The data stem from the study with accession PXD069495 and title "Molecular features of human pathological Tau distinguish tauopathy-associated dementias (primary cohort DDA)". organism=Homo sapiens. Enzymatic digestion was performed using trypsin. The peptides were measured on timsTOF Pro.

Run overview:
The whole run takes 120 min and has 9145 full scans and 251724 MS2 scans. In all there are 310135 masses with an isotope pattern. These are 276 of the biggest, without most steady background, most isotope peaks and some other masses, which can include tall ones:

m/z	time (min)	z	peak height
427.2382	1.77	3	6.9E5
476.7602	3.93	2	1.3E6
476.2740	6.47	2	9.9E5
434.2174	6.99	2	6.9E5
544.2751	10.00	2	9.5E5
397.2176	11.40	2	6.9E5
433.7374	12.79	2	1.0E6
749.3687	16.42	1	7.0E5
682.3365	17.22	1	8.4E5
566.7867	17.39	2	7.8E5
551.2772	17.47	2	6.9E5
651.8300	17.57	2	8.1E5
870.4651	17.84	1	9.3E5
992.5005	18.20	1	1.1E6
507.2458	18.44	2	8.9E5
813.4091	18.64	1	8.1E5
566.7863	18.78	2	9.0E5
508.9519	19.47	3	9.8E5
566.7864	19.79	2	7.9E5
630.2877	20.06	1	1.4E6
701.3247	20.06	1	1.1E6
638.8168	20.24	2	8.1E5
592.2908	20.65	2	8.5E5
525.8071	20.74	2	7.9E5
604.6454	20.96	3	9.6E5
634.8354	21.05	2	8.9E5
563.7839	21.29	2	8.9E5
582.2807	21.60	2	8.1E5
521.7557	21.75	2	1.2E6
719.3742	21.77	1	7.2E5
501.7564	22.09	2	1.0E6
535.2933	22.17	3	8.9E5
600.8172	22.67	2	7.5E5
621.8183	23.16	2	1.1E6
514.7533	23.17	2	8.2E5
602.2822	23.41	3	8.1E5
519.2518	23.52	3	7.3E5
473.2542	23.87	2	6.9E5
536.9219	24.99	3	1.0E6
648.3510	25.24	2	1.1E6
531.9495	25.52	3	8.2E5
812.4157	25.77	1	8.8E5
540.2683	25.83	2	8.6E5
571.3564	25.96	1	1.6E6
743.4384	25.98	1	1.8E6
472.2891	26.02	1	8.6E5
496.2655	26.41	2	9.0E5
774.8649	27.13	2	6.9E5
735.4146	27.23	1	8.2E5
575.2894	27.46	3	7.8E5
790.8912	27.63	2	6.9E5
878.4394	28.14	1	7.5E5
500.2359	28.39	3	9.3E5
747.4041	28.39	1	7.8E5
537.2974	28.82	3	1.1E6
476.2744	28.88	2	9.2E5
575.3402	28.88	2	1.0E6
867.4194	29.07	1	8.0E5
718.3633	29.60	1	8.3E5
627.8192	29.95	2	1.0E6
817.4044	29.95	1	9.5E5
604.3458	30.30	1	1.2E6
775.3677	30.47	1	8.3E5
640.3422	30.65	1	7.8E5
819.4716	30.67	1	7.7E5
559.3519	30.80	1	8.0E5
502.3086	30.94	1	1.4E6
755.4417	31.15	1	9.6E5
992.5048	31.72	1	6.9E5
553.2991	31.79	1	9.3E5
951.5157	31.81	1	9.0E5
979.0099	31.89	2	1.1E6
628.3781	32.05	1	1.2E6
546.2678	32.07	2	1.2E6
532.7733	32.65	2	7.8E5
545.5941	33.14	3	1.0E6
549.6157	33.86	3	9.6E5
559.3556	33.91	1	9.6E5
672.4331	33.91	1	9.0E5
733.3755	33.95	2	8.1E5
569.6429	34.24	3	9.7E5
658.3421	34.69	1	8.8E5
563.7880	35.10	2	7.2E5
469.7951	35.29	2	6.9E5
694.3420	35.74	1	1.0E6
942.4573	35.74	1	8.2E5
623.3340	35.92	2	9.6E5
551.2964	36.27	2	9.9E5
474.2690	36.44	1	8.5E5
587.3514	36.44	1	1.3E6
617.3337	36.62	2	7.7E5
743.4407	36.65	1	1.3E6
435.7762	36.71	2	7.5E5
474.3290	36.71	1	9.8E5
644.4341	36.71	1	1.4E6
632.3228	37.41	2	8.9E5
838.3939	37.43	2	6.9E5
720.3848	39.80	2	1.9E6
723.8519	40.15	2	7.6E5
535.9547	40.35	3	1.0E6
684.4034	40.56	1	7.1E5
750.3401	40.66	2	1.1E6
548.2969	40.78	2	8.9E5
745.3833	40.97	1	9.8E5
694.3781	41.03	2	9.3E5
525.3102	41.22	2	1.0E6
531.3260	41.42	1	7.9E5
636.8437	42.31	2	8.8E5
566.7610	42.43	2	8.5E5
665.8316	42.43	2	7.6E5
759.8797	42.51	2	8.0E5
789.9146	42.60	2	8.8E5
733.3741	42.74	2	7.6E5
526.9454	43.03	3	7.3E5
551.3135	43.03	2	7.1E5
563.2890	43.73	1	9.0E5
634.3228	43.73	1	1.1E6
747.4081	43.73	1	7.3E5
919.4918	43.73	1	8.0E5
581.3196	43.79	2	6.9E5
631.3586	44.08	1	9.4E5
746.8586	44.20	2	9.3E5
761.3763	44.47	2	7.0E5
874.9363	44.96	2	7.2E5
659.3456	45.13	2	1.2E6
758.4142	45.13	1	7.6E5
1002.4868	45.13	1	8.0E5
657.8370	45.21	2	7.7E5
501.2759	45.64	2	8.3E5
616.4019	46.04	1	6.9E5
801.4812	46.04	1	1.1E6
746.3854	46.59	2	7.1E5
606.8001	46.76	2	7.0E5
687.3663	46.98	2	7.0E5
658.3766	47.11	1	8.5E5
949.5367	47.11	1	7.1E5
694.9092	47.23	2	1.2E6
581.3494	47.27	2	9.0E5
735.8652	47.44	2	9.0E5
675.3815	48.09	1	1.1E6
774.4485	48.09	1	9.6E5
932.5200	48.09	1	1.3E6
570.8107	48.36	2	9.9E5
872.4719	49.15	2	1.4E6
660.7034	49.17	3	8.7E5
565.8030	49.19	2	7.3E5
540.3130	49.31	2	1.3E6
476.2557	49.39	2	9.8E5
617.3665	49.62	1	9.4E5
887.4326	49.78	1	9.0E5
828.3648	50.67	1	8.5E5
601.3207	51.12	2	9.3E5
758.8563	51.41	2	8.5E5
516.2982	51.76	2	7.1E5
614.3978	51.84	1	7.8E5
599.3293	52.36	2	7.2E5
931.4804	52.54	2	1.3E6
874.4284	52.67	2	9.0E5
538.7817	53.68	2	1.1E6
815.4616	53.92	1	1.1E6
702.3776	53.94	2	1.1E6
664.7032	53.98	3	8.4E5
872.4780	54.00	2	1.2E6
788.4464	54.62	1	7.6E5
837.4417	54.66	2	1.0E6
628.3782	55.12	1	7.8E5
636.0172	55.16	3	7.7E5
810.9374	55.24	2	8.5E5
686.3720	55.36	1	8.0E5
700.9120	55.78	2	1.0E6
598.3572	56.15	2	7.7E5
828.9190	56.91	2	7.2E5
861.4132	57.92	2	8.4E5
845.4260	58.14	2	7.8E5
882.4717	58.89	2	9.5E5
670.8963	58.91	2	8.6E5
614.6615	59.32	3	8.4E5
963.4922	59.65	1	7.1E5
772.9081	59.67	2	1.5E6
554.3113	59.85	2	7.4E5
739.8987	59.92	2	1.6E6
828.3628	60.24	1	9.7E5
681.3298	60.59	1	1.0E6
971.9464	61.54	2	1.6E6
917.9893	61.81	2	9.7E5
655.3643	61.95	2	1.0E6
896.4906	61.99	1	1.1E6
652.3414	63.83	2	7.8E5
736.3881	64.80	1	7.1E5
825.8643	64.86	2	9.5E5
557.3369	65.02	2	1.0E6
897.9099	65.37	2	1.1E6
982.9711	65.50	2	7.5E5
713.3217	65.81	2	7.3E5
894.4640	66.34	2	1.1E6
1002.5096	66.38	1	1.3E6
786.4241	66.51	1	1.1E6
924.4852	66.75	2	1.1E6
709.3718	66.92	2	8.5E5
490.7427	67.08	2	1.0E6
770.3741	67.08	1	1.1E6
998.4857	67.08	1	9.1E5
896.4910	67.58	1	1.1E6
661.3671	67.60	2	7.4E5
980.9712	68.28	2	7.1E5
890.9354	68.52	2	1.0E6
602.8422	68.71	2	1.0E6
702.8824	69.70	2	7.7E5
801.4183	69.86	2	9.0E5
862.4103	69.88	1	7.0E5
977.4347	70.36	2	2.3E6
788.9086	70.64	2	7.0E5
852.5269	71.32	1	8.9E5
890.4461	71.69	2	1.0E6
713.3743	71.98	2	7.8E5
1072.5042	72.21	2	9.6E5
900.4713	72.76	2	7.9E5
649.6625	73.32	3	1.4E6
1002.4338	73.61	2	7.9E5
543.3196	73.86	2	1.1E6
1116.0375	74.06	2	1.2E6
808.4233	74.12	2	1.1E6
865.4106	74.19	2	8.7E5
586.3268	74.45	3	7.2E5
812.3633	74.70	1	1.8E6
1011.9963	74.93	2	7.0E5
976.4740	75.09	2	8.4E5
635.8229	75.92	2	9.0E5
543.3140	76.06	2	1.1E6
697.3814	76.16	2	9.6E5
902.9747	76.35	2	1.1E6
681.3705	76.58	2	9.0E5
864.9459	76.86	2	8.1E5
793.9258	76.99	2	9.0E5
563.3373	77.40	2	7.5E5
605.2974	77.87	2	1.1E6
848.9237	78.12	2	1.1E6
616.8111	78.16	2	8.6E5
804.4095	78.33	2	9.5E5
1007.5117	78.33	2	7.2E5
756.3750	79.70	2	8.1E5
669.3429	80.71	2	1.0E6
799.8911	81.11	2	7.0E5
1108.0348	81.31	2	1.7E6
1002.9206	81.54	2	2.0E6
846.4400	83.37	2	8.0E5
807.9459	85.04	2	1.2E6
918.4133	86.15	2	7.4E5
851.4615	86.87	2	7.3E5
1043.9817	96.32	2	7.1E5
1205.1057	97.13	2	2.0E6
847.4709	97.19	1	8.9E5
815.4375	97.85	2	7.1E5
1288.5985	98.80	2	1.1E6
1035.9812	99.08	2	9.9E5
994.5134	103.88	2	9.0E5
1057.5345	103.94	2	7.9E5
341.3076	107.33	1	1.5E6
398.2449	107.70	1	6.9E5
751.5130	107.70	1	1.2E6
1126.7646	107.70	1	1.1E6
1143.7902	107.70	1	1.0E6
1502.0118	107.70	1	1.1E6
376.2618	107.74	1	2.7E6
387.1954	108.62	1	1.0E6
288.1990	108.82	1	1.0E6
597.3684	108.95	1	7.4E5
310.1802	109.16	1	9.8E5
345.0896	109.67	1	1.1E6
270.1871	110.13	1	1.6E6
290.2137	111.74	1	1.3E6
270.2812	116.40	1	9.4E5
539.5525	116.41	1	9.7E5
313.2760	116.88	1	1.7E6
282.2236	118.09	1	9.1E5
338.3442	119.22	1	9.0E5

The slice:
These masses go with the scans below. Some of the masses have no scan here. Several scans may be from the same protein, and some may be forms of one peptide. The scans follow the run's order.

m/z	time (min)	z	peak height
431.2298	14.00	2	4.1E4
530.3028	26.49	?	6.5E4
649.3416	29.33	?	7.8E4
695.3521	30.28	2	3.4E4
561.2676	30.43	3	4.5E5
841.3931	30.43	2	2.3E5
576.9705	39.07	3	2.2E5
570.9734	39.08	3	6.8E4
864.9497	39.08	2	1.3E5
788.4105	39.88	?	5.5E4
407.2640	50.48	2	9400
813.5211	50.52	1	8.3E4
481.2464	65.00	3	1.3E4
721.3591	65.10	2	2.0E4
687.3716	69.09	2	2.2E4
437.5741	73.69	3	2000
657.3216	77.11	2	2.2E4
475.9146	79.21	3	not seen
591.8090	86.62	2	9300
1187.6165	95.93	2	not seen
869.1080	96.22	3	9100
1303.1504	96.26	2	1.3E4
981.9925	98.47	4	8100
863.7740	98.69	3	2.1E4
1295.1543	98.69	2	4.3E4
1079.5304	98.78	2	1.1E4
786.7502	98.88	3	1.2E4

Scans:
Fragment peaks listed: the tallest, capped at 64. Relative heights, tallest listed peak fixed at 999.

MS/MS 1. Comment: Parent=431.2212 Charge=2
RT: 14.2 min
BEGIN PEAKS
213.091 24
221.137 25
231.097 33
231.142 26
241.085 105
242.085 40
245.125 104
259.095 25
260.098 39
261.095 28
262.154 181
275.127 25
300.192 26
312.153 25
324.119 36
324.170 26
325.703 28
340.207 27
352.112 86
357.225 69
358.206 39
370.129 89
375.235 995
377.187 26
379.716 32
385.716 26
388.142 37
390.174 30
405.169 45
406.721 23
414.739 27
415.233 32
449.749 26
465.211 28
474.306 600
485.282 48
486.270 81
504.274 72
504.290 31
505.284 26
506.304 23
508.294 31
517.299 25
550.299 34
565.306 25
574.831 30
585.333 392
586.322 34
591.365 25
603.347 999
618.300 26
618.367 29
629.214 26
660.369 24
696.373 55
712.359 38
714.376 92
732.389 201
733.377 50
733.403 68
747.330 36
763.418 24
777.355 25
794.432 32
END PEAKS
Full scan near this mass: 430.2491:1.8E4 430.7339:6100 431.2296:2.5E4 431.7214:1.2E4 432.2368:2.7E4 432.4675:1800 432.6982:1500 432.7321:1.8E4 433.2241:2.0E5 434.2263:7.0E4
Ion assignments: y2 (262.154) | y3 (375.235) | y4 (474.306) | y5 (603.347) | y6 (732.389) | b2 (259.095) | b3 (388.142) | y2-NH3 (245.125) | y3-H2O (357.225) | y3-NH3 (358.206) | y5-H2O (585.333) | y5-NH3 (586.322) | y6-H2O (714.376) | b2-H2O (241.085) | b3-H2O (370.129) | a2 (231.097) | int(VLS) (300.192)
Matches: {"EEEVLSR": "high"}

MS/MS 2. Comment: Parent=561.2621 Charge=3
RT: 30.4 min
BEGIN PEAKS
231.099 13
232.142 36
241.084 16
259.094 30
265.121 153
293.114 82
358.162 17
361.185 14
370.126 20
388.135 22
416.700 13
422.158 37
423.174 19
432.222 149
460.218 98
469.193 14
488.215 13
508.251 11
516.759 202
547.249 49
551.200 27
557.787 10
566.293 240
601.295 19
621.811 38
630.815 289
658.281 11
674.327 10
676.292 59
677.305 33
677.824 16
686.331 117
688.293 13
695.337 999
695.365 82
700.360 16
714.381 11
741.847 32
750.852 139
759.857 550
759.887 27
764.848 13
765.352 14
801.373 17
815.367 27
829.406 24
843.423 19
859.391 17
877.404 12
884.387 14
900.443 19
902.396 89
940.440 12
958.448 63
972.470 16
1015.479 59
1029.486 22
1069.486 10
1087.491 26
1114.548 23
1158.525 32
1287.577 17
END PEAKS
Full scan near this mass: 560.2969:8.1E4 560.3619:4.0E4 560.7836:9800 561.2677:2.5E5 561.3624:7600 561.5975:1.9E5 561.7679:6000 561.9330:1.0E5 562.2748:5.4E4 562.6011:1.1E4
Ion assignments: y2 (232.142) | y3 (361.185) | y4 (432.222) | y5 (547.249) | y6 (676.292) | y7²⁺ (416.700) | y8²⁺ (460.218) | y9²⁺ (516.759) | y10²⁺ (566.293) | y11²⁺ (630.815) | y12²⁺ (695.337) | y13²⁺ (759.857) | b2 (293.114) | b3 (422.158) | b4 (551.200) | y6-H2O (658.281) | y7-NH3 (815.367) | y8-NH3 (902.396) | y9-NH3 (1015.479) | y9-NH3²⁺ (508.251) | y10-NH3 (1114.548) | y11-H2O²⁺ (621.811) | y12-H2O²⁺ (686.331) | y13-H2O²⁺ (750.852) | a2 (265.121) | int(EE-CO) (231.099) | int(EE-H2O) (241.084) | int(EE) (259.094) | int(EEV) (358.162) | int(EEE-H2O) (370.126) | int(EEE) (388.135) | int(SRED) (488.215)
Matches: {"YEEEVLSREDAEGR": "high"}

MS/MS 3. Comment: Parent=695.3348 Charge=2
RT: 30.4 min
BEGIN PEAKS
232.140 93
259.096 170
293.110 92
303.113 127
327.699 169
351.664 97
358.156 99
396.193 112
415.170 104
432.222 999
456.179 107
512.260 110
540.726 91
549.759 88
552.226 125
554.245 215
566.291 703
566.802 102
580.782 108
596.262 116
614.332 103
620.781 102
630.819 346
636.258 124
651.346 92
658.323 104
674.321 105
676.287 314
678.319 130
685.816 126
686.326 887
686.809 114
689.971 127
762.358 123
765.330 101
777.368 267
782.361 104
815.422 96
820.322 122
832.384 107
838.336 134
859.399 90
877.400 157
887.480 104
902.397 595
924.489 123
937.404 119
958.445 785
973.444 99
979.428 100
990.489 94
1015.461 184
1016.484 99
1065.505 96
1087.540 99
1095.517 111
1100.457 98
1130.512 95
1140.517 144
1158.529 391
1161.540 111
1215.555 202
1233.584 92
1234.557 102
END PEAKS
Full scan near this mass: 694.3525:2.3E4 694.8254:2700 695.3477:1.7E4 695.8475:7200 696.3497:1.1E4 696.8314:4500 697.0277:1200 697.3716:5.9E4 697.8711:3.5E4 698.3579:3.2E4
Against scan 2, this peptide measures about 292.11 Da lighter. The peaks in common include scan 2's y2, y4, y6, y10²⁺ and y11²⁺. Moved by the same mass: scan 2's b4 to 259.096 (b2 here).
Ion assignments: y2 (232.140) | y4 (432.222) | y6 (676.287) | y7 (832.384) | y10²⁺ (566.291) | y11²⁺ (630.819) | b2 (259.096) | b3 (358.156) | b8 (958.445) | b10 (1158.529) | b11 (1215.555) | y8-NH3 (902.397) | y9-NH3 (1015.461) | b10-H2O (1140.517) | prec-H2O²⁺ (686.326) | prec-NH3²⁺ (686.809)
Matches: {"EEVLSREDAEGR": "high"}

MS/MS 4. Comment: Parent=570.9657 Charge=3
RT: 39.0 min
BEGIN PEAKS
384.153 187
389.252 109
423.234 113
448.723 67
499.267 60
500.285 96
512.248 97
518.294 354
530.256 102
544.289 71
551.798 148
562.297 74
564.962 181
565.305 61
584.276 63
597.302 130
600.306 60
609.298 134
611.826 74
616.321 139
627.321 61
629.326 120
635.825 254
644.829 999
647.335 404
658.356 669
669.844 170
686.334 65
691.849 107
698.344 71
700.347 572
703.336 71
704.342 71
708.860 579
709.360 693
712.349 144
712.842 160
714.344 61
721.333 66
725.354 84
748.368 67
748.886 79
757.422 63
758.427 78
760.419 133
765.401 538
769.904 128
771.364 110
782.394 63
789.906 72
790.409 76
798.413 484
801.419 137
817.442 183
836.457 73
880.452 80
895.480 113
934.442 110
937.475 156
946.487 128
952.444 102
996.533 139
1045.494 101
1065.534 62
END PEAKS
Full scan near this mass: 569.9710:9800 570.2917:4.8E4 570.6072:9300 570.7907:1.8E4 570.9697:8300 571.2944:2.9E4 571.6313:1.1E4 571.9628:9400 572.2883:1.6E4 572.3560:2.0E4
Ion assignments: none
Matches: none found

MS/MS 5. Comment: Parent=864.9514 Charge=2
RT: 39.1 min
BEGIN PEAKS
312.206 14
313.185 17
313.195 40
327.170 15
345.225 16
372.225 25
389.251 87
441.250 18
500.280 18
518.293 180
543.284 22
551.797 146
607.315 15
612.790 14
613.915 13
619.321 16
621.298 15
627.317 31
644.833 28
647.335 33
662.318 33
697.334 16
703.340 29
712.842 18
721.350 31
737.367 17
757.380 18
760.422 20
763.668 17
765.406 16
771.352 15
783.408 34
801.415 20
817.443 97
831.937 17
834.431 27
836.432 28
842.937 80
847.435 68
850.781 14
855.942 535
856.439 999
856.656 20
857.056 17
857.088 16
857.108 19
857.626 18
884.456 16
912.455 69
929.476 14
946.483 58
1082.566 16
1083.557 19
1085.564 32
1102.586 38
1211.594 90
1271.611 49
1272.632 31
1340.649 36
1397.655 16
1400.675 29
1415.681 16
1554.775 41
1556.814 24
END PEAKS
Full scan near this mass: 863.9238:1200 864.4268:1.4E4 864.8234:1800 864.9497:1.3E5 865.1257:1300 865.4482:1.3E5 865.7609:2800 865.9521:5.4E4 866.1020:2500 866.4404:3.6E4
Ion assignments: y3 (389.251) | y4 (518.293) | y5 (647.335) | y6 (760.422) | y7 (817.443) | y8 (946.483) | y9 (1102.586) | y9²⁺ (551.797) | y11²⁺ (644.833) | y13²⁺ (765.406) | b3 (313.185) | b4 (441.250) | b6 (627.317) | b7 (783.408) | b8 (912.455) | b10 (1082.566) | b11 (1211.594) | b12 (1340.649) | b13²⁺ (721.350) | b14 (1554.775) | y3-NH3 (372.225) | y4-H2O (500.280) | y9-NH3 (1085.564) | y9-NH3²⁺ (543.284) | y10-H2O²⁺ (607.315) | y11-NH3 (1271.611) | b12-NH3²⁺ (662.318) | b13-NH3²⁺ (712.842) | a8 (884.456) | prec-H2O²⁺ (855.942) | prec-NH3²⁺ (856.439)
Matches: {"QALQGEREGLEETLR": "high"}

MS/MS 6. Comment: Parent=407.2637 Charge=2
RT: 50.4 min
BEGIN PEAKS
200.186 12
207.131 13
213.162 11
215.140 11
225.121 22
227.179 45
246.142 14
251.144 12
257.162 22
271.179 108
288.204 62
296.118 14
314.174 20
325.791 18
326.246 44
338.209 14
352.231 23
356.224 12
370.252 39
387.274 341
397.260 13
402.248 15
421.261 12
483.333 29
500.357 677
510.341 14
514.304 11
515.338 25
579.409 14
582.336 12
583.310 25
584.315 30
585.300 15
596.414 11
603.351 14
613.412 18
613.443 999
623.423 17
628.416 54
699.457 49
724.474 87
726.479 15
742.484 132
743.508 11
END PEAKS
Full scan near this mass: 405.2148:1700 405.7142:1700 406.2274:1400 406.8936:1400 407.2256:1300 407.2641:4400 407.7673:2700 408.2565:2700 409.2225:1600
Ion assignments: y2 (288.204) | y3 (387.274) | y4 (500.357) | y5 (613.443) | y6 (742.484) | b3 (314.174) | y2-NH3 (271.179) | y3-NH3 (370.252) | y4-NH3 (483.333) | y5-NH3 (596.414) | y6-H2O (724.474) | int(LV) (213.162) | int(LLV) (326.246)
Matches: {"AELLVLR": "high"}

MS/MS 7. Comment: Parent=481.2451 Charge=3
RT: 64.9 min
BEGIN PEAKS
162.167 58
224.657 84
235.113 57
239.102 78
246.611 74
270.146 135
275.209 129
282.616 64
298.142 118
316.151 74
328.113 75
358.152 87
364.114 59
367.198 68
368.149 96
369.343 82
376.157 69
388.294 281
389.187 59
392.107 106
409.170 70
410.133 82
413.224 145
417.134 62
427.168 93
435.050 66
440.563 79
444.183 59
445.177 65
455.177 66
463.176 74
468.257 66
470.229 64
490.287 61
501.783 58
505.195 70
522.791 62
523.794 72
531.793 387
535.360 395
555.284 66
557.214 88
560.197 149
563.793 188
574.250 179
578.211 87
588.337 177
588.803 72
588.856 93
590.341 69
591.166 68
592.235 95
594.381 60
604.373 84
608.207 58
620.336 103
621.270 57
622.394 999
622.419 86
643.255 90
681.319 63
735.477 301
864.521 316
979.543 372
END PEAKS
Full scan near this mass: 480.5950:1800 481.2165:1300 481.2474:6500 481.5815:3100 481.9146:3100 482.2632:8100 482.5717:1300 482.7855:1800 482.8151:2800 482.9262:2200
Ion assignments: y2 (275.209) | y3 (388.294) | y4 (535.360) | y5 (622.394) | y6 (735.477) | y7 (864.521) | y8 (979.543) | y9²⁺ (563.793) | y10²⁺ (620.336) | b3 (316.151) | b5 (578.211) | y9-CH4SO²⁺ (531.793) | y9-NH3²⁺ (555.284) | y10-CH4SO²⁺ (588.337) | b3-H2O (298.142) | b4-H2O (445.177) | b5-H2O (560.197) | b6-CH4SO (643.255) | int(LM[Oxidation]DE) (505.195)
Matches: {"DSLM[Oxidation]DEISFLKK": "high"}

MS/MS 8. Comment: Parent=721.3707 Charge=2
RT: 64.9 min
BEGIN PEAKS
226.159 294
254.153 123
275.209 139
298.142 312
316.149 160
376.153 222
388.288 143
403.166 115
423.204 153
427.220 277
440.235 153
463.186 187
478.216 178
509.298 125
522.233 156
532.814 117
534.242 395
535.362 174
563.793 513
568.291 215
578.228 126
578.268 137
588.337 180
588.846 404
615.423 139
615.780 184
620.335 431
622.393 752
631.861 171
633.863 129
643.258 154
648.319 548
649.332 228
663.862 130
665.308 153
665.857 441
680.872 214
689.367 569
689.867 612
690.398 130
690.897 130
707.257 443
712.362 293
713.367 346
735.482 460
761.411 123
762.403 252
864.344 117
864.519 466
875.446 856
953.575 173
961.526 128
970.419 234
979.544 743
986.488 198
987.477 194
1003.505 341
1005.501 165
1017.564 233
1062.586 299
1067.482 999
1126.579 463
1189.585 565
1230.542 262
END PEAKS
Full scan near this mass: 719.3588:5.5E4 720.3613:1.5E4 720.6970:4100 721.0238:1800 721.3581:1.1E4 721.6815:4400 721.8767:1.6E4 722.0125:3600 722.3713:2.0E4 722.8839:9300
The same neutral mass as scan 7, in a different charge state and at about the same time. Recurring here: scan 7's y3, y4, y5, y6, y7, y8, y9²⁺ and y10²⁺.
Ion assignments: y2 (275.209) | y3 (388.288) | y4 (535.362) | y5 (622.393) | y6 (735.482) | y7 (864.519) | y8 (979.544) | y9 (1126.579) | y9²⁺ (563.793) | y10²⁺ (620.335) | y11²⁺ (663.862) | b3 (316.149) | b4 (463.186) | b6 (707.257) | b11²⁺ (648.319) | y8-H2O (961.526) | y9-CH4SO (1062.586) | y10-CH4SO²⁺ (588.337) | b3-H2O (298.142) | b6-CH4SO (643.258) | prec-CH4SO²⁺ (689.367) | prec-H2O²⁺ (712.362) | int(LM[Oxidation]D) (376.153) | prec-CH4SO²⁺ isotope (689.867)
Matches: {"DSLM[Oxidation]DEISFLKK": "high"}

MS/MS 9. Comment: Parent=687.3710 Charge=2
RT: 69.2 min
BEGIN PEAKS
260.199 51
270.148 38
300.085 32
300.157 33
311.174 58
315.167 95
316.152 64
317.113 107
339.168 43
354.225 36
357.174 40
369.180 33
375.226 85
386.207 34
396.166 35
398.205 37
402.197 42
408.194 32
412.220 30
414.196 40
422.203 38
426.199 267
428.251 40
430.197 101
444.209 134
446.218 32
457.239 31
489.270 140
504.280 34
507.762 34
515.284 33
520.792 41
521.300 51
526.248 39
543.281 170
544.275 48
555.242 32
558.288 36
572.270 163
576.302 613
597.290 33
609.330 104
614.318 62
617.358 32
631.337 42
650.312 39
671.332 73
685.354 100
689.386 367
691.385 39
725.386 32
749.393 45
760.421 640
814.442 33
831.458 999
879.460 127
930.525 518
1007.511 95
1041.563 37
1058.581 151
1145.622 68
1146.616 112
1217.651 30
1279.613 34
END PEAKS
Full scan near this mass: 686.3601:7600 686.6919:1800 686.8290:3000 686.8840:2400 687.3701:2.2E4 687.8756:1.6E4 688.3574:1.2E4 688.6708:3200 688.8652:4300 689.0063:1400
Ion assignments: y2 (260.199) | y3 (375.226) | y4 (489.270) | y5 (576.302) | y6 (689.386) | y7 (760.421) | y8 (831.458) | y9 (930.525) | y10 (1058.581) | y11 (1145.622) | b3 (316.152) | b4 (444.209) | b5 (543.281) | b6 (614.318) | b7 (685.354) | y5-H2O (558.288) | y8-NH3 (814.442) | y10-NH3 (1041.563) | y10-H2O²⁺ (520.792) | b4-H2O (426.199) | b5-NH3 (526.248) | b6-NH3 (597.290) | a5 (515.284) | int(SQV) (315.167) | int(SND) (317.113) | int(SQVA) (386.207) | int(LSQV) (428.251) | int(ISND) (430.197)
Matches: {"DLSQVAAISNDLK": "high"}

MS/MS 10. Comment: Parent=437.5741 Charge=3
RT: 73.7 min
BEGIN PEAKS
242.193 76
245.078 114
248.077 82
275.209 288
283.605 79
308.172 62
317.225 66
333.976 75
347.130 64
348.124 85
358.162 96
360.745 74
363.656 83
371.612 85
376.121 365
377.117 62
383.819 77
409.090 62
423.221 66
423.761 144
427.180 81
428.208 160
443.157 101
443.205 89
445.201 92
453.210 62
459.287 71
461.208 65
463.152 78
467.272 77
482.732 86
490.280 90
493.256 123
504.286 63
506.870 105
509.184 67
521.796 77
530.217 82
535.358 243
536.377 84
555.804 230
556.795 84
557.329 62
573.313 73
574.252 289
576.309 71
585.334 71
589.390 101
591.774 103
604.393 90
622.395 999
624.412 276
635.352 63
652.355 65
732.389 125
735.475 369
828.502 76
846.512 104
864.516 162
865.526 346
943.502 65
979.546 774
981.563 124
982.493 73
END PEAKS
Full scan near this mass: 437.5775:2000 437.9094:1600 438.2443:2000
Relative to scan 7, this peptide measures about 131.01 Da lighter. Shared peaks include that scan's y2, y4, y5, y6, y7 and y8.
Ion assignments: y2 (275.209) | y4 (535.358) | y5 (622.395) | y6 (735.475) | y7 (864.516) | y8 (979.546) | y8²⁺ (490.280) | y9²⁺ (555.804) | y5-H2O (604.393) | y7-H2O (846.512) | y7-H2O²⁺ (423.761) | int(DEI) (358.162) | int(MDE) (376.121)
Matches: {"SLMDEISFLKK": "high"}

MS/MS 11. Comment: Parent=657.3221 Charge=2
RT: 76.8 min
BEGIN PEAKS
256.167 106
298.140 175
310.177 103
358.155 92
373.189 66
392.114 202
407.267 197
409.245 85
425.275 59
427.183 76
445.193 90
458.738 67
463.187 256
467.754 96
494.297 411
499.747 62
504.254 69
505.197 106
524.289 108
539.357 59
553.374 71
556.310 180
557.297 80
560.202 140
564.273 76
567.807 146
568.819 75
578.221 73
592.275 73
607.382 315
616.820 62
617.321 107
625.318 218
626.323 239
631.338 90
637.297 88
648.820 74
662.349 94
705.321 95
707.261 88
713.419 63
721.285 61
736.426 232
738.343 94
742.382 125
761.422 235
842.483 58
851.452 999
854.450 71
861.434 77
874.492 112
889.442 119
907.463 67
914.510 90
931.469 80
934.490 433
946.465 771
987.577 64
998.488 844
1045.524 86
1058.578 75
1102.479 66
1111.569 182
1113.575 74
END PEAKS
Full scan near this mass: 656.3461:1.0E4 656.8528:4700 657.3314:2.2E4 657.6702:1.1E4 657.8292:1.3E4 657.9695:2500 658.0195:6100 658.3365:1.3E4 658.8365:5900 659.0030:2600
Against scan 7, the neutral mass is about 128.08 Da lighter. Shifted by that mass: that scan's y4 to 407.267 (y3 here), y5 to 494.297 (y4 here), y6 to 607.382 (y5 here), y7 to 736.426 (y6 here), y8 to 851.452 (y7 here).
Ion assignments: y3 (407.267) | y4 (494.297) | y5 (607.382) | y6 (736.426) | y7 (851.452) | y8 (998.488) | y8²⁺ (499.747) | y9 (1111.569) | b4 (463.187) | b6 (707.261) | y8-CH4SO (934.490) | b3-H2O (298.140) | b5-H2O (560.202) | prec-CH4SO²⁺ (625.318) | int(M[Oxidation]DE) (392.114) | int(DEIS) (445.193) | int(LM[Oxidation]DE) (505.197)
Matches: {"DSLM[Oxidation]DEISFLK": "high"}

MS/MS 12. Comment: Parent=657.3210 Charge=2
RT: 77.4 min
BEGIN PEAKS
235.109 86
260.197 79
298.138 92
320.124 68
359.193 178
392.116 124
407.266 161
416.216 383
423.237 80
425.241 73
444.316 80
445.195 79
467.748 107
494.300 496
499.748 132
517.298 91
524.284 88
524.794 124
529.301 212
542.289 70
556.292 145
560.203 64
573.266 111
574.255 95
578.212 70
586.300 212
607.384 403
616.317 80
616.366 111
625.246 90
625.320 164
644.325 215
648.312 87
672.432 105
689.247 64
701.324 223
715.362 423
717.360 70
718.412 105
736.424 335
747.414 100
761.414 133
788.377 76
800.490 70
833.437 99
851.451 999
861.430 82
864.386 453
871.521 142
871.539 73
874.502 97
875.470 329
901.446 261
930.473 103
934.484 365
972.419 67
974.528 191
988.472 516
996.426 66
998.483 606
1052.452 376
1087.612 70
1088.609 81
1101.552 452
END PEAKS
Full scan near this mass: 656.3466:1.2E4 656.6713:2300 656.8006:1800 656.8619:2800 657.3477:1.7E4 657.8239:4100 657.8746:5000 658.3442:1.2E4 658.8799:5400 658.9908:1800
Same precursor as scan 11. The peaks in common include scan 11's y3, y4, y5, y6, y7, y8 and y8²⁺.
Ion assignments: y2 (260.197) | y3 (407.266) | y4 (494.300) | y5 (607.384) | y6 (736.424) | y7 (851.451) | y8 (998.483) | y8²⁺ (499.748) | y9²⁺ (556.292) | b5 (578.212) | y6-H2O (718.412) | y7-H2O (833.437) | y8-CH4SO (934.484) | y8-CH4SO²⁺ (467.748) | b3-H2O (298.138) | b5-H2O (560.203) | b6-H2O (689.247) | prec-CH4SO²⁺ (625.320) | prec-H2O²⁺ (648.312) | int(M[Oxidation]DE) (392.116) | int(DEIS) (445.195)
Matches: {"DSLM[Oxidation]DEISFLK": "high"}

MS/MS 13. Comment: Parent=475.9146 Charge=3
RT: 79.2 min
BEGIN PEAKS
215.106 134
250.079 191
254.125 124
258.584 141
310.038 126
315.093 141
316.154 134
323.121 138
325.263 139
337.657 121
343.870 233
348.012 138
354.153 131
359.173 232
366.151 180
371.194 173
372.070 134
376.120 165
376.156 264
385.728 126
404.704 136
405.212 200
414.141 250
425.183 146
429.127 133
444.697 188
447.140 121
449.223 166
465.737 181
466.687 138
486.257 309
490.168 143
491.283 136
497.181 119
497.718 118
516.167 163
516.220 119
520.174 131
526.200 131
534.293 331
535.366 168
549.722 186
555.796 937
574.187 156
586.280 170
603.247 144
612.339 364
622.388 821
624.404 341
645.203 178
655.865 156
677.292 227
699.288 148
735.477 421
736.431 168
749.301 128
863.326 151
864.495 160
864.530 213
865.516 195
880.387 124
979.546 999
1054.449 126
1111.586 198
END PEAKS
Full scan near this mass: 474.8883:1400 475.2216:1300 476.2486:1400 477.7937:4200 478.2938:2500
Compared with scan 7, this peptide measures about 15.99 Da lighter. Recurring here: that scan's b3, y4, y5, y6, y7 and y8. Shifted by that mass, divided by the ion's charge: scan 7's y9²⁺ to 555.796, y10²⁺ to 612.339.
Ion assignments: y4 (535.366) | y5 (622.388) | y6 (735.477) | y7 (864.530) | y8 (979.546) | y9²⁺ (555.796) | y10²⁺ (612.339) | y11²⁺ (655.865) | b3 (316.154) | int(MDE) (376.120)
Matches: {"DSLMDEISFLKK": "high"}

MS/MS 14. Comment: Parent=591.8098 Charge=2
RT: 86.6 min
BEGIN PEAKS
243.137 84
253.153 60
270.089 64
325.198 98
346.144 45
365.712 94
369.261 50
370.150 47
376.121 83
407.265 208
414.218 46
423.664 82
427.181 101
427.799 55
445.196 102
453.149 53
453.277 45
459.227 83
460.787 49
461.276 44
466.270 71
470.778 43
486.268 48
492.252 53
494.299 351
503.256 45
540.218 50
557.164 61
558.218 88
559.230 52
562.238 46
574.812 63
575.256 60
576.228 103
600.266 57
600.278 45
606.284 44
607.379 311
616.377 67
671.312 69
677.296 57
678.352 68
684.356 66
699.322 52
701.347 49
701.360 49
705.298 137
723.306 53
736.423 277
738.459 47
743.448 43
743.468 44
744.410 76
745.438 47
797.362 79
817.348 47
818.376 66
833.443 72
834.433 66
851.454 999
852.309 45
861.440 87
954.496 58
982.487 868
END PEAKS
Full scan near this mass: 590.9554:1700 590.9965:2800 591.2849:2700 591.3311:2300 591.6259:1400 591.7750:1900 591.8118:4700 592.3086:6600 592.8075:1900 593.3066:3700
Relative to scan 10, the neutral mass is about 128.10 Da lighter. Moved by the same mass: scan 10's y4 to 407.265 (y3 here), y5 to 494.299 (y4 here), y6 to 607.379 (y5 here), y7 to 736.423 (y6 here), y8 to 851.454 (y7 here).
Ion assignments: y3 (407.265) | y4 (494.299) | y5 (607.379) | y6 (736.423) | y7 (851.454) | y8 (982.487) | b5 (576.228) | y7-H2O (833.443) | y7-NH3 (834.433) | b5-H2O (558.218) | b6-H2O (671.312) | int(ISFL) (461.276)
Matches: {"SLMDEISFLK": "high"}

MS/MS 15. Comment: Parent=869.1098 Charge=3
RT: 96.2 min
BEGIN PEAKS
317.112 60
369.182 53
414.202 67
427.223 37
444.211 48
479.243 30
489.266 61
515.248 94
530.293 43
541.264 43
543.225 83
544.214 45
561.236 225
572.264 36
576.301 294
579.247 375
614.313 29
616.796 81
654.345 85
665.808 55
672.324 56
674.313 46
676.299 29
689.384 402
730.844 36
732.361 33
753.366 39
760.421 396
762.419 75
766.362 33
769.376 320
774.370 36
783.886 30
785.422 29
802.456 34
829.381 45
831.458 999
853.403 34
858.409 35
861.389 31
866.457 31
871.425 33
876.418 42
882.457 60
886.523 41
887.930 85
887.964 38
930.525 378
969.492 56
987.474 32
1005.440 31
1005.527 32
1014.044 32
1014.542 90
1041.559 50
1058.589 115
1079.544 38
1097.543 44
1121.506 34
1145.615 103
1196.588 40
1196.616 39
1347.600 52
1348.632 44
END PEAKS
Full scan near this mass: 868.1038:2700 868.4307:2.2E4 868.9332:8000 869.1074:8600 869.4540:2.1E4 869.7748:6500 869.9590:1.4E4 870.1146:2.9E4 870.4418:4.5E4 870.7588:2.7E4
Against scan 9, this peptide measures about 1231.58 Da heavier. The peaks in common include that scan's y4, y5, y6, y7, y8, y9, y10 and y11.
Ion assignments: y4 (489.266) | y5 (576.301) | y6 (689.384) | y7 (760.421) | y8 (831.458) | y9 (930.525) | y10 (1058.589) | y11 (1145.615) | y19²⁺ (1014.044) | b6 (579.247) | b7 (676.299) | b9 (876.418) | b13 (1347.600) | y10-NH3 (1041.559) | y19-NH3²⁺ (1005.527) | b5-H2O (414.202) | b6-CH4SO (515.248) | b6-H2O (561.236) | b9-H2O (858.409) | int(SND) (317.112) | int(PSLE) (427.223) | int(SLEN) (444.211) | int(PSLEN) (541.264) | int(PSLENL) (654.345)
Matches: {"SSGSLM[Oxidation]PSLENLDLSQVAAISNDLK": "high"}

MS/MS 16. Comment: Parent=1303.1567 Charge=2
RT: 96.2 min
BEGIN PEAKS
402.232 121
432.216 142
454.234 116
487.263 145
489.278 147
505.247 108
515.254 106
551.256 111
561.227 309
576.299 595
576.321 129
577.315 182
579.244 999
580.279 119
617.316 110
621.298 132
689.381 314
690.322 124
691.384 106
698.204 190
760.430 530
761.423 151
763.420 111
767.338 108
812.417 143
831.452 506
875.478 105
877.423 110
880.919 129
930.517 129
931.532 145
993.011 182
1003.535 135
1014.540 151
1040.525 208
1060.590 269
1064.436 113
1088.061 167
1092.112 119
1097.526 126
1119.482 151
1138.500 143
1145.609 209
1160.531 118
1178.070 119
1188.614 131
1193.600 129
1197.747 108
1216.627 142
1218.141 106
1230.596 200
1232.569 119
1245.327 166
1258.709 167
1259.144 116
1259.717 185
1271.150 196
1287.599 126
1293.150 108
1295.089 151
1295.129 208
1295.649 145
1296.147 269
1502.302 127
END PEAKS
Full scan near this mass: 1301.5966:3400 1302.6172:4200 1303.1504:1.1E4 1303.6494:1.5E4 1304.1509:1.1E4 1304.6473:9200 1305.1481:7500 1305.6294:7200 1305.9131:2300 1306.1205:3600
Same neutral mass as scan 15, in a different charge state and at about the same time. Shared peaks include scan 15's b6, y5, y6, y7, y8, y9 and y11.
Ion assignments: y5 (576.299) | y6 (689.381) | y7 (760.430) | y8 (831.452) | y9 (930.517) | y11 (1145.609) | y12 (1258.709) | b5 (432.216) | b6 (579.244) | b11 (1119.482) | b12 (1232.569) | b6-H2O (561.227) | b9-CH4SO (812.417) | prec-CH4SO²⁺ (1271.150) | y12 isotope (1259.717)
Matches: {"SSGSLM[Oxidation]PSLENLDLSQVAAISNDLK": "fairly high"}

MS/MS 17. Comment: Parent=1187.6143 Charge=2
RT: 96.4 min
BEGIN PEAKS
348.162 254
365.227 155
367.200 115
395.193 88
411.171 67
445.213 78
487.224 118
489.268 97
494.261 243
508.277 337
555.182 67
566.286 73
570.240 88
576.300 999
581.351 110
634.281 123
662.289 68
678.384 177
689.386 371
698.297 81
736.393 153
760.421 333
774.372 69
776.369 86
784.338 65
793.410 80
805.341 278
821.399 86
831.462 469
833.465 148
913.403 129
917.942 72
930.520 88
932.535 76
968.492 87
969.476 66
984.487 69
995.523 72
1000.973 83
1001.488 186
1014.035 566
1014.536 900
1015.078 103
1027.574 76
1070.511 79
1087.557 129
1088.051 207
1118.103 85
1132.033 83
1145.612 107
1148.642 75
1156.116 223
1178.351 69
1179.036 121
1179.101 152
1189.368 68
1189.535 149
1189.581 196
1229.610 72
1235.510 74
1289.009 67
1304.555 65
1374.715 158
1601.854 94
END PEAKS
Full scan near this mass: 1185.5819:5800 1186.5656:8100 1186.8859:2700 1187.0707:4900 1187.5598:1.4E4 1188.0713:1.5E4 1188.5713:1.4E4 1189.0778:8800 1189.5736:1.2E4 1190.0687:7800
Relative to scan 16, this peptide measures about 231.08 Da lighter. The peaks in common include that scan's y5, y6, y7, y8, y9 and y11. Shifted by that mass: scan 16's b6 to 348.162 (b3 here), b12 to 1001.488 (b9 here).
Ion assignments: y4 (489.268) | y5 (576.300) | y6 (689.386) | y7 (760.421) | y8 (831.462) | y9 (930.520) | y11 (1145.612) | y19²⁺ (1014.035) | y20²⁺ (1087.557) | b3 (348.162) | b4 (445.213) | b7 (774.372) | b9 (1001.488) | b11 (1229.610) | prec-NH3²⁺ (1179.101) | y19²⁺ isotope (1014.536) | y20²⁺ isotope (1088.051)
Matches: {"SLM[Oxidation]PSLENLDLSQVAAISNDLK": "high"}

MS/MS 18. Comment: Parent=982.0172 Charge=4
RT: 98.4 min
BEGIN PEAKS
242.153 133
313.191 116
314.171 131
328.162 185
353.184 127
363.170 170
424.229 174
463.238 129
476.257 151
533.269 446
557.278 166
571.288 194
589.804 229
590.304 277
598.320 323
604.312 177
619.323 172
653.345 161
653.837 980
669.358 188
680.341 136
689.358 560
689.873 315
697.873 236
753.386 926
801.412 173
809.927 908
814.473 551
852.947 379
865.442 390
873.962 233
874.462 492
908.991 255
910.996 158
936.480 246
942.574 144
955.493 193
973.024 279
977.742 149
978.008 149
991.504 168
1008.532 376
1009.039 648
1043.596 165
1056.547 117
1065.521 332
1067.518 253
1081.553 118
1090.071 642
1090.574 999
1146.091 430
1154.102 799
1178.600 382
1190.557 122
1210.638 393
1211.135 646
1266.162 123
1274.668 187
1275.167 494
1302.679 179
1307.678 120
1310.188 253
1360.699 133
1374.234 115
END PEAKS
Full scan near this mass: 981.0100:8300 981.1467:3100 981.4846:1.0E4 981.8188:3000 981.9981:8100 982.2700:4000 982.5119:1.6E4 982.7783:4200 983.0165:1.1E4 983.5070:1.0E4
Ion assignments: y8 (814.473) | y9 (942.574) | y10 (1043.596) | y17²⁺ (908.991) | y18²⁺ (973.024) | y19²⁺ (1008.532) | y20²⁺ (1090.071) | y21²⁺ (1154.102) | y22²⁺ (1210.638) | y23²⁺ (1274.668) | y24²⁺ (1310.188) | y25²⁺ (1374.234) | b7 (865.442) | b8 (936.480) | b9 (1065.521) | b9²⁺ (533.269) | b10 (1178.600) | b10²⁺ (589.804) | b11²⁺ (653.837) | b12²⁺ (689.358) | b13²⁺ (753.386) | b14²⁺ (809.927) | b15²⁺ (873.962) | b16²⁺ (955.493) | y20-NH3²⁺ (1081.553) | y23-NH3²⁺ (1266.162) | b4-H2O (476.257) | b12-NH3 (1360.699) | b12-H2O²⁺ (680.341) | b14-NH3²⁺ (801.412) | b20-H2O²⁺ (1146.091) | prec-NH3⁴⁺ (977.742) | int(LQ) (242.153) | int(LQA) (313.191) | int(EIA) (314.171) | int(QAQ) (328.162) | int(QYA) (363.170) | b10²⁺ isotope (590.304) | y19²⁺ isotope (1009.039) | y20²⁺ isotope (1090.574) | y22²⁺ isotope (1211.135) | y23²⁺ isotope (1275.167)
Matches: {"KVHEEEIAELQAQIQYAQISVEMDVTKPDLSAALK": "fairly high"}

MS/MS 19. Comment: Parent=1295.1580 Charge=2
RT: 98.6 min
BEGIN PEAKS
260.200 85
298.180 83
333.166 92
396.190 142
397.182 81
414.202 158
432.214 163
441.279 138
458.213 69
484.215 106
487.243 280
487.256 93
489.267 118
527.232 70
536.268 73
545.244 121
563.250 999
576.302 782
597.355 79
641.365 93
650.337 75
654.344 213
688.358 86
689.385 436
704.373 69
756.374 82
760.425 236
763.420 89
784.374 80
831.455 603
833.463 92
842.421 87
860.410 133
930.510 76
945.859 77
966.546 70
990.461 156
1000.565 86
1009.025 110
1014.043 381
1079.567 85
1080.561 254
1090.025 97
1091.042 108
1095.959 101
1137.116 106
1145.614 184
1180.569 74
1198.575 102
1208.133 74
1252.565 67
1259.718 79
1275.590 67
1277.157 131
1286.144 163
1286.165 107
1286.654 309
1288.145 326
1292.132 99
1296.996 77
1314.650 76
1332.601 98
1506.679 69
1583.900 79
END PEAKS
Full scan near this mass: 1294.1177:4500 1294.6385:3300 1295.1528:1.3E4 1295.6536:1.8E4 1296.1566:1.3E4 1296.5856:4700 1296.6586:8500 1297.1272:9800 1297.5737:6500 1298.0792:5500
Compared with scan 16, this peptide measures about 16.00 Da lighter. The peaks in common include that scan's b5, y5, y6, y7, y8, y9 and y11. Moved by the same mass: that scan's b6 to 563.250.
Ion assignments: y2 (260.200) | y4 (489.267) | y5 (576.302) | y6 (689.385) | y7 (760.425) | y8 (831.455) | y9 (930.510) | y11 (1145.614) | y19²⁺ (1014.043) | y20²⁺ (1079.567) | y23²⁺ (1208.133) | b5 (432.214) | b6 (563.250) | b9 (860.410) | b5-H2O (414.202) | b6-H2O (545.244) | b9-H2O (842.421) | b12-H2O (1198.575) | prec-H2O²⁺ (1286.144) | prec-NH3²⁺ (1286.654) | int(PSL) (298.180)
Matches: {"SSGSLMPSLENLDLSQVAAISNDLK": "high"}

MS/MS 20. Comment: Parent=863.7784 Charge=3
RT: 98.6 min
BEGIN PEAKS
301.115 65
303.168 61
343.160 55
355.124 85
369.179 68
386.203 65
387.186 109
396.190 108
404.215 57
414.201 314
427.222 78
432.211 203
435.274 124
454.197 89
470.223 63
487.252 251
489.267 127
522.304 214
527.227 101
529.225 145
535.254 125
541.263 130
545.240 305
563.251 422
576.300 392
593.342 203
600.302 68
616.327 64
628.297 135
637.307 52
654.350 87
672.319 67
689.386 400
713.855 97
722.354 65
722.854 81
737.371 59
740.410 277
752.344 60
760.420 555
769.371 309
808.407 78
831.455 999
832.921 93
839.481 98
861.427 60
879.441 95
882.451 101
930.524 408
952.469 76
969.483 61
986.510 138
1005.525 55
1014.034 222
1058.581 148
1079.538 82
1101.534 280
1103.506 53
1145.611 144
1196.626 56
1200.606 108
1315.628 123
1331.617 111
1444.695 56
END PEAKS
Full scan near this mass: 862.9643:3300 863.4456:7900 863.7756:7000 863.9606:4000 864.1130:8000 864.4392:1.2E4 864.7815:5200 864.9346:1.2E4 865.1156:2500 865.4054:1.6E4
Same neutral mass as scan 19, at another charge and at about the same time. Recurring here: that scan's y4, y5, y6, y7, y8, y9, y11 and y19²⁺.
Ion assignments: y4 (489.267) | y5 (576.300) | y6 (689.386) | y7 (760.420) | y8 (831.455) | y9 (930.524) | y10 (1058.581) | y11 (1145.611) | y19²⁺ (1014.034) | b5 (432.211) | b6 (563.251) | b11 (1103.506) | b13 (1331.617) | b14 (1444.695) | y19-NH3²⁺ (1005.525) | b4-H2O (301.115) | b5-H2O (414.201) | b6-H2O (545.240) | a5 (404.215) | a6 (535.254) | int(NLD) (343.160) | int(SQVA) (386.203) | int(PSLE) (427.222) | int(PSLEN) (541.263) | int(PSLENL) (654.350)
Matches: {"SSGSLMPSLENLDLSQVAAISNDLK": "high"}

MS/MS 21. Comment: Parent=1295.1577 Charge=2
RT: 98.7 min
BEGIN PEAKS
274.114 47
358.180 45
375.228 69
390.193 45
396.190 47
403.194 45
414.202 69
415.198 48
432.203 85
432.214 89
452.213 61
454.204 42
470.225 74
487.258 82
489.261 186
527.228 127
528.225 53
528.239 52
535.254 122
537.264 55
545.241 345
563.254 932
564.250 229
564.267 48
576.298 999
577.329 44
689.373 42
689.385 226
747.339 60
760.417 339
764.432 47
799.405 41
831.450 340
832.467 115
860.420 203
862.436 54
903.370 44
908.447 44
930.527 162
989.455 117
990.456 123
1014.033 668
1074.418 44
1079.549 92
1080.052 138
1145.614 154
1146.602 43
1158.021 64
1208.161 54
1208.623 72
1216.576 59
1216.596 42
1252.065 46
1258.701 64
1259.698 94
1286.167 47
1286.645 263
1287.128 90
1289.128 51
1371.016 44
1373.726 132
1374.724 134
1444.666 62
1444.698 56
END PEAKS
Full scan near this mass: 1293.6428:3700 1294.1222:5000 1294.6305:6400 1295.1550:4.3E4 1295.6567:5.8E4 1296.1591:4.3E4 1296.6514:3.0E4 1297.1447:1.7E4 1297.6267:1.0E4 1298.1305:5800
Same precursor as scan 19 and at about the same time. Shared peaks include that scan's y5, y6, y7, y8, y9, y11, y19²⁺ and y20²⁺.
Ion assignments: y3 (375.228) | y4 (489.261) | y5 (576.298) | y6 (689.385) | y7 (760.417) | y8 (831.450) | y9 (930.527) | y11 (1145.614) | y12 (1258.701) | y13 (1373.726) | y19²⁺ (1014.033) | y20²⁺ (1079.549) | b5 (432.214) | b6 (563.254) | b8 (747.339) | b9 (860.420) | b10 (989.455) | b12 (1216.596) | b14 (1444.698) | b5-H2O (414.202) | b6-H2O (545.241) | a6 (535.254) | prec-H2O²⁺ (1286.167) | prec-NH3²⁺ (1286.645) | b10 isotope (990.456) | y20²⁺ isotope (1080.052) | y12 isotope (1259.698) | y13 isotope (1374.724)
Matches: {"SSGSLMPSLENLDLSQVAAISNDLK": "high"}

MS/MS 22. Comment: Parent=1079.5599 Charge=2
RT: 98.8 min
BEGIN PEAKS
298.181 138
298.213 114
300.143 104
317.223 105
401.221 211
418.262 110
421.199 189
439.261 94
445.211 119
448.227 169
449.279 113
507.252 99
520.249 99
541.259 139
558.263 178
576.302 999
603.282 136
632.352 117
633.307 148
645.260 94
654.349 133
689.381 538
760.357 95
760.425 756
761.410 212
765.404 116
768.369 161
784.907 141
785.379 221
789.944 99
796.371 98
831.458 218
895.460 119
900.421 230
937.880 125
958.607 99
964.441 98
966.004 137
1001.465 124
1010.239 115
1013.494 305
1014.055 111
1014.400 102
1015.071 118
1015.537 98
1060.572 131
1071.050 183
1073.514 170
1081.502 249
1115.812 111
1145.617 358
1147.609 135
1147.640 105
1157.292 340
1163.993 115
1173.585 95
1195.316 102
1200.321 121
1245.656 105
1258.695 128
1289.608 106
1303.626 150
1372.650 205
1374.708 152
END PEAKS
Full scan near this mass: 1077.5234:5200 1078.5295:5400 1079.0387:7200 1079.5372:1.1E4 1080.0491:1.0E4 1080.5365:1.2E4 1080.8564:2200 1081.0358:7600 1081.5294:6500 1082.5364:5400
Against scan 21, this peptide measures about 431.20 Da lighter. Recurring here: scan 21's y5, y6, y7, y8, y11, y12 and y19²⁺. Moved by the same mass: that scan's b10 to 558.263 (b5 here), b14 to 1013.494 (b9 here).
Ion assignments: y5 (576.302) | y6 (689.381) | y7 (760.425) | y8 (831.458) | y11 (1145.617) | y12 (1258.695) | y19²⁺ (1014.055) | b5 (558.263) | b7 (785.379) | b8 (900.421) | b9 (1013.494) | b7-NH3 (768.369) | prec-NH3²⁺ (1071.050) | int(PSLEN) (541.259) | int(PSLENL) (654.349)
Matches: {"MPSLENLDLSQVAAISNDLK": "fairly high"}

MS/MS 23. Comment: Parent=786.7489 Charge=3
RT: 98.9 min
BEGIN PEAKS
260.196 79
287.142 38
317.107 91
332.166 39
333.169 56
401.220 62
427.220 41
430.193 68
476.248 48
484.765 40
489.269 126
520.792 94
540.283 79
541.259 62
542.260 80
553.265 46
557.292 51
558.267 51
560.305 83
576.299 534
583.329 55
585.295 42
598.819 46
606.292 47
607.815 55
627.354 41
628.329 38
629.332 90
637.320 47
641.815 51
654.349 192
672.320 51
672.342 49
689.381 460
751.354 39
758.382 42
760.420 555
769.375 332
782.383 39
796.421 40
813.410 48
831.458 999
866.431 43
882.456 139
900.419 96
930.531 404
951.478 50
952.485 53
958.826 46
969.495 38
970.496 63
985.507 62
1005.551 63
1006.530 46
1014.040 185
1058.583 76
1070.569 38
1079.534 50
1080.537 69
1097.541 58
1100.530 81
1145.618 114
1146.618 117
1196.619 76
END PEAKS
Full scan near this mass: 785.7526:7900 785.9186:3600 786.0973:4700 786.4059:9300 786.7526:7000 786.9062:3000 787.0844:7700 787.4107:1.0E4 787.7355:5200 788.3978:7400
Relative to scan 17, this peptide measures about 15.99 Da lighter. Shared peaks include scan 17's y4, y5, y6, y7, y8, y9, y11 and y19²⁺. Moved by the same mass: that scan's b3 to 332.166, b7 to 758.382, b9 to 985.507.
Ion assignments: y2 (260.196) | y4 (489.269) | y5 (576.299) | y6 (689.381) | y7 (760.420) | y8 (831.458) | y9 (930.531) | y10 (1058.583) | y11 (1145.618) | y19²⁺ (1014.040) | b3 (332.166) | b6 (629.332) | b7 (758.382) | b9 (985.507) | b10 (1100.530) | y10-H2O²⁺ (520.792) | y20-H2O²⁺ (1070.569) | int(SND) (317.107) | int(PSLE) (427.220) | int(ISND) (430.193) | int(PSLEN) (541.259) | int(PSLENL) (654.349) | y11 isotope (1146.618)
Matches: {"SLMPSLENLDLSQVAAISNDLK": "high"}

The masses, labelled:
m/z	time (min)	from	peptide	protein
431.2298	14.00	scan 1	EEEVLSR	NEFL
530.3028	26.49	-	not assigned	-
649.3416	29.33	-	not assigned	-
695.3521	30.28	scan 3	EEVLSREDAEGR	NEFL
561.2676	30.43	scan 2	YEEEVLSREDAEGR	NEFL
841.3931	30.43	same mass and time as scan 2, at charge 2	YEEEVLSREDAEGR	NEFL
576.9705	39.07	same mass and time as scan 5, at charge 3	QALQGEREGLEETLR	NEFL
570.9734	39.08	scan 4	not assigned	-
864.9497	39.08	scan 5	QALQGEREGLEETLR	NEFL
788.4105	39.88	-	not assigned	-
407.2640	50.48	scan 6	AELLVLR	NEFL (or a close relative)
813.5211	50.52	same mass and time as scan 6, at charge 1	AELLVLR	NEFL (or a close relative)
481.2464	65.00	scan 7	DSLM[Oxidation]DEISFLKK	NEFL
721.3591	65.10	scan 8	DSLM[Oxidation]DEISFLKK	NEFL
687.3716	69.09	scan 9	DLSQVAAISNDLK	NEFL
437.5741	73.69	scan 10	SLMDEISFLKK	NEFL
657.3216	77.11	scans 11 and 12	DSLM[Oxidation]DEISFLK	NEFL
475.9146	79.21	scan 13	DSLMDEISFLKK	NEFL
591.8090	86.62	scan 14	SLMDEISFLK	NEFL
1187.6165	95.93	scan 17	SLM[Oxidation]PSLENLDLSQVAAISNDLK	NEFL
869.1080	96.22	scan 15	SSGSLM[Oxidation]PSLENLDLSQVAAISNDLK	NEFL
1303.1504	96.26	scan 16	SSGSLM[Oxidation]PSLENLDLSQVAAISNDLK	NEFL
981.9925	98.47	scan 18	KVHEEEIAELQAQIQYAQISVEMDVTKPDLSAALK	NEFL
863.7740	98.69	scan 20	SSGSLMPSLENLDLSQVAAISNDLK	NEFL
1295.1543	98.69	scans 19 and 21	SSGSLMPSLENLDLSQVAAISNDLK	NEFL
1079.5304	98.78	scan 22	MPSLENLDLSQVAAISNDLK	NEFL
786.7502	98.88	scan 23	SLMPSLENLDLSQVAAISNDLK	NEFL

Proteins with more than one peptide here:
- Scans 1, 2, 3, 5, 6, 7, 8, 9, 10, 11, 12, 13, 14, 15, 16, 17, 18, 19, 20, 21, 22 and 23: 14 peptides of Neurofilament light polypeptide (NEFL, P07196). These scans cover residues 60-84, 120-126, 158-172, 178-191 and 214-259 of its 543 residues. 1 of the peptides could also come from a close relative.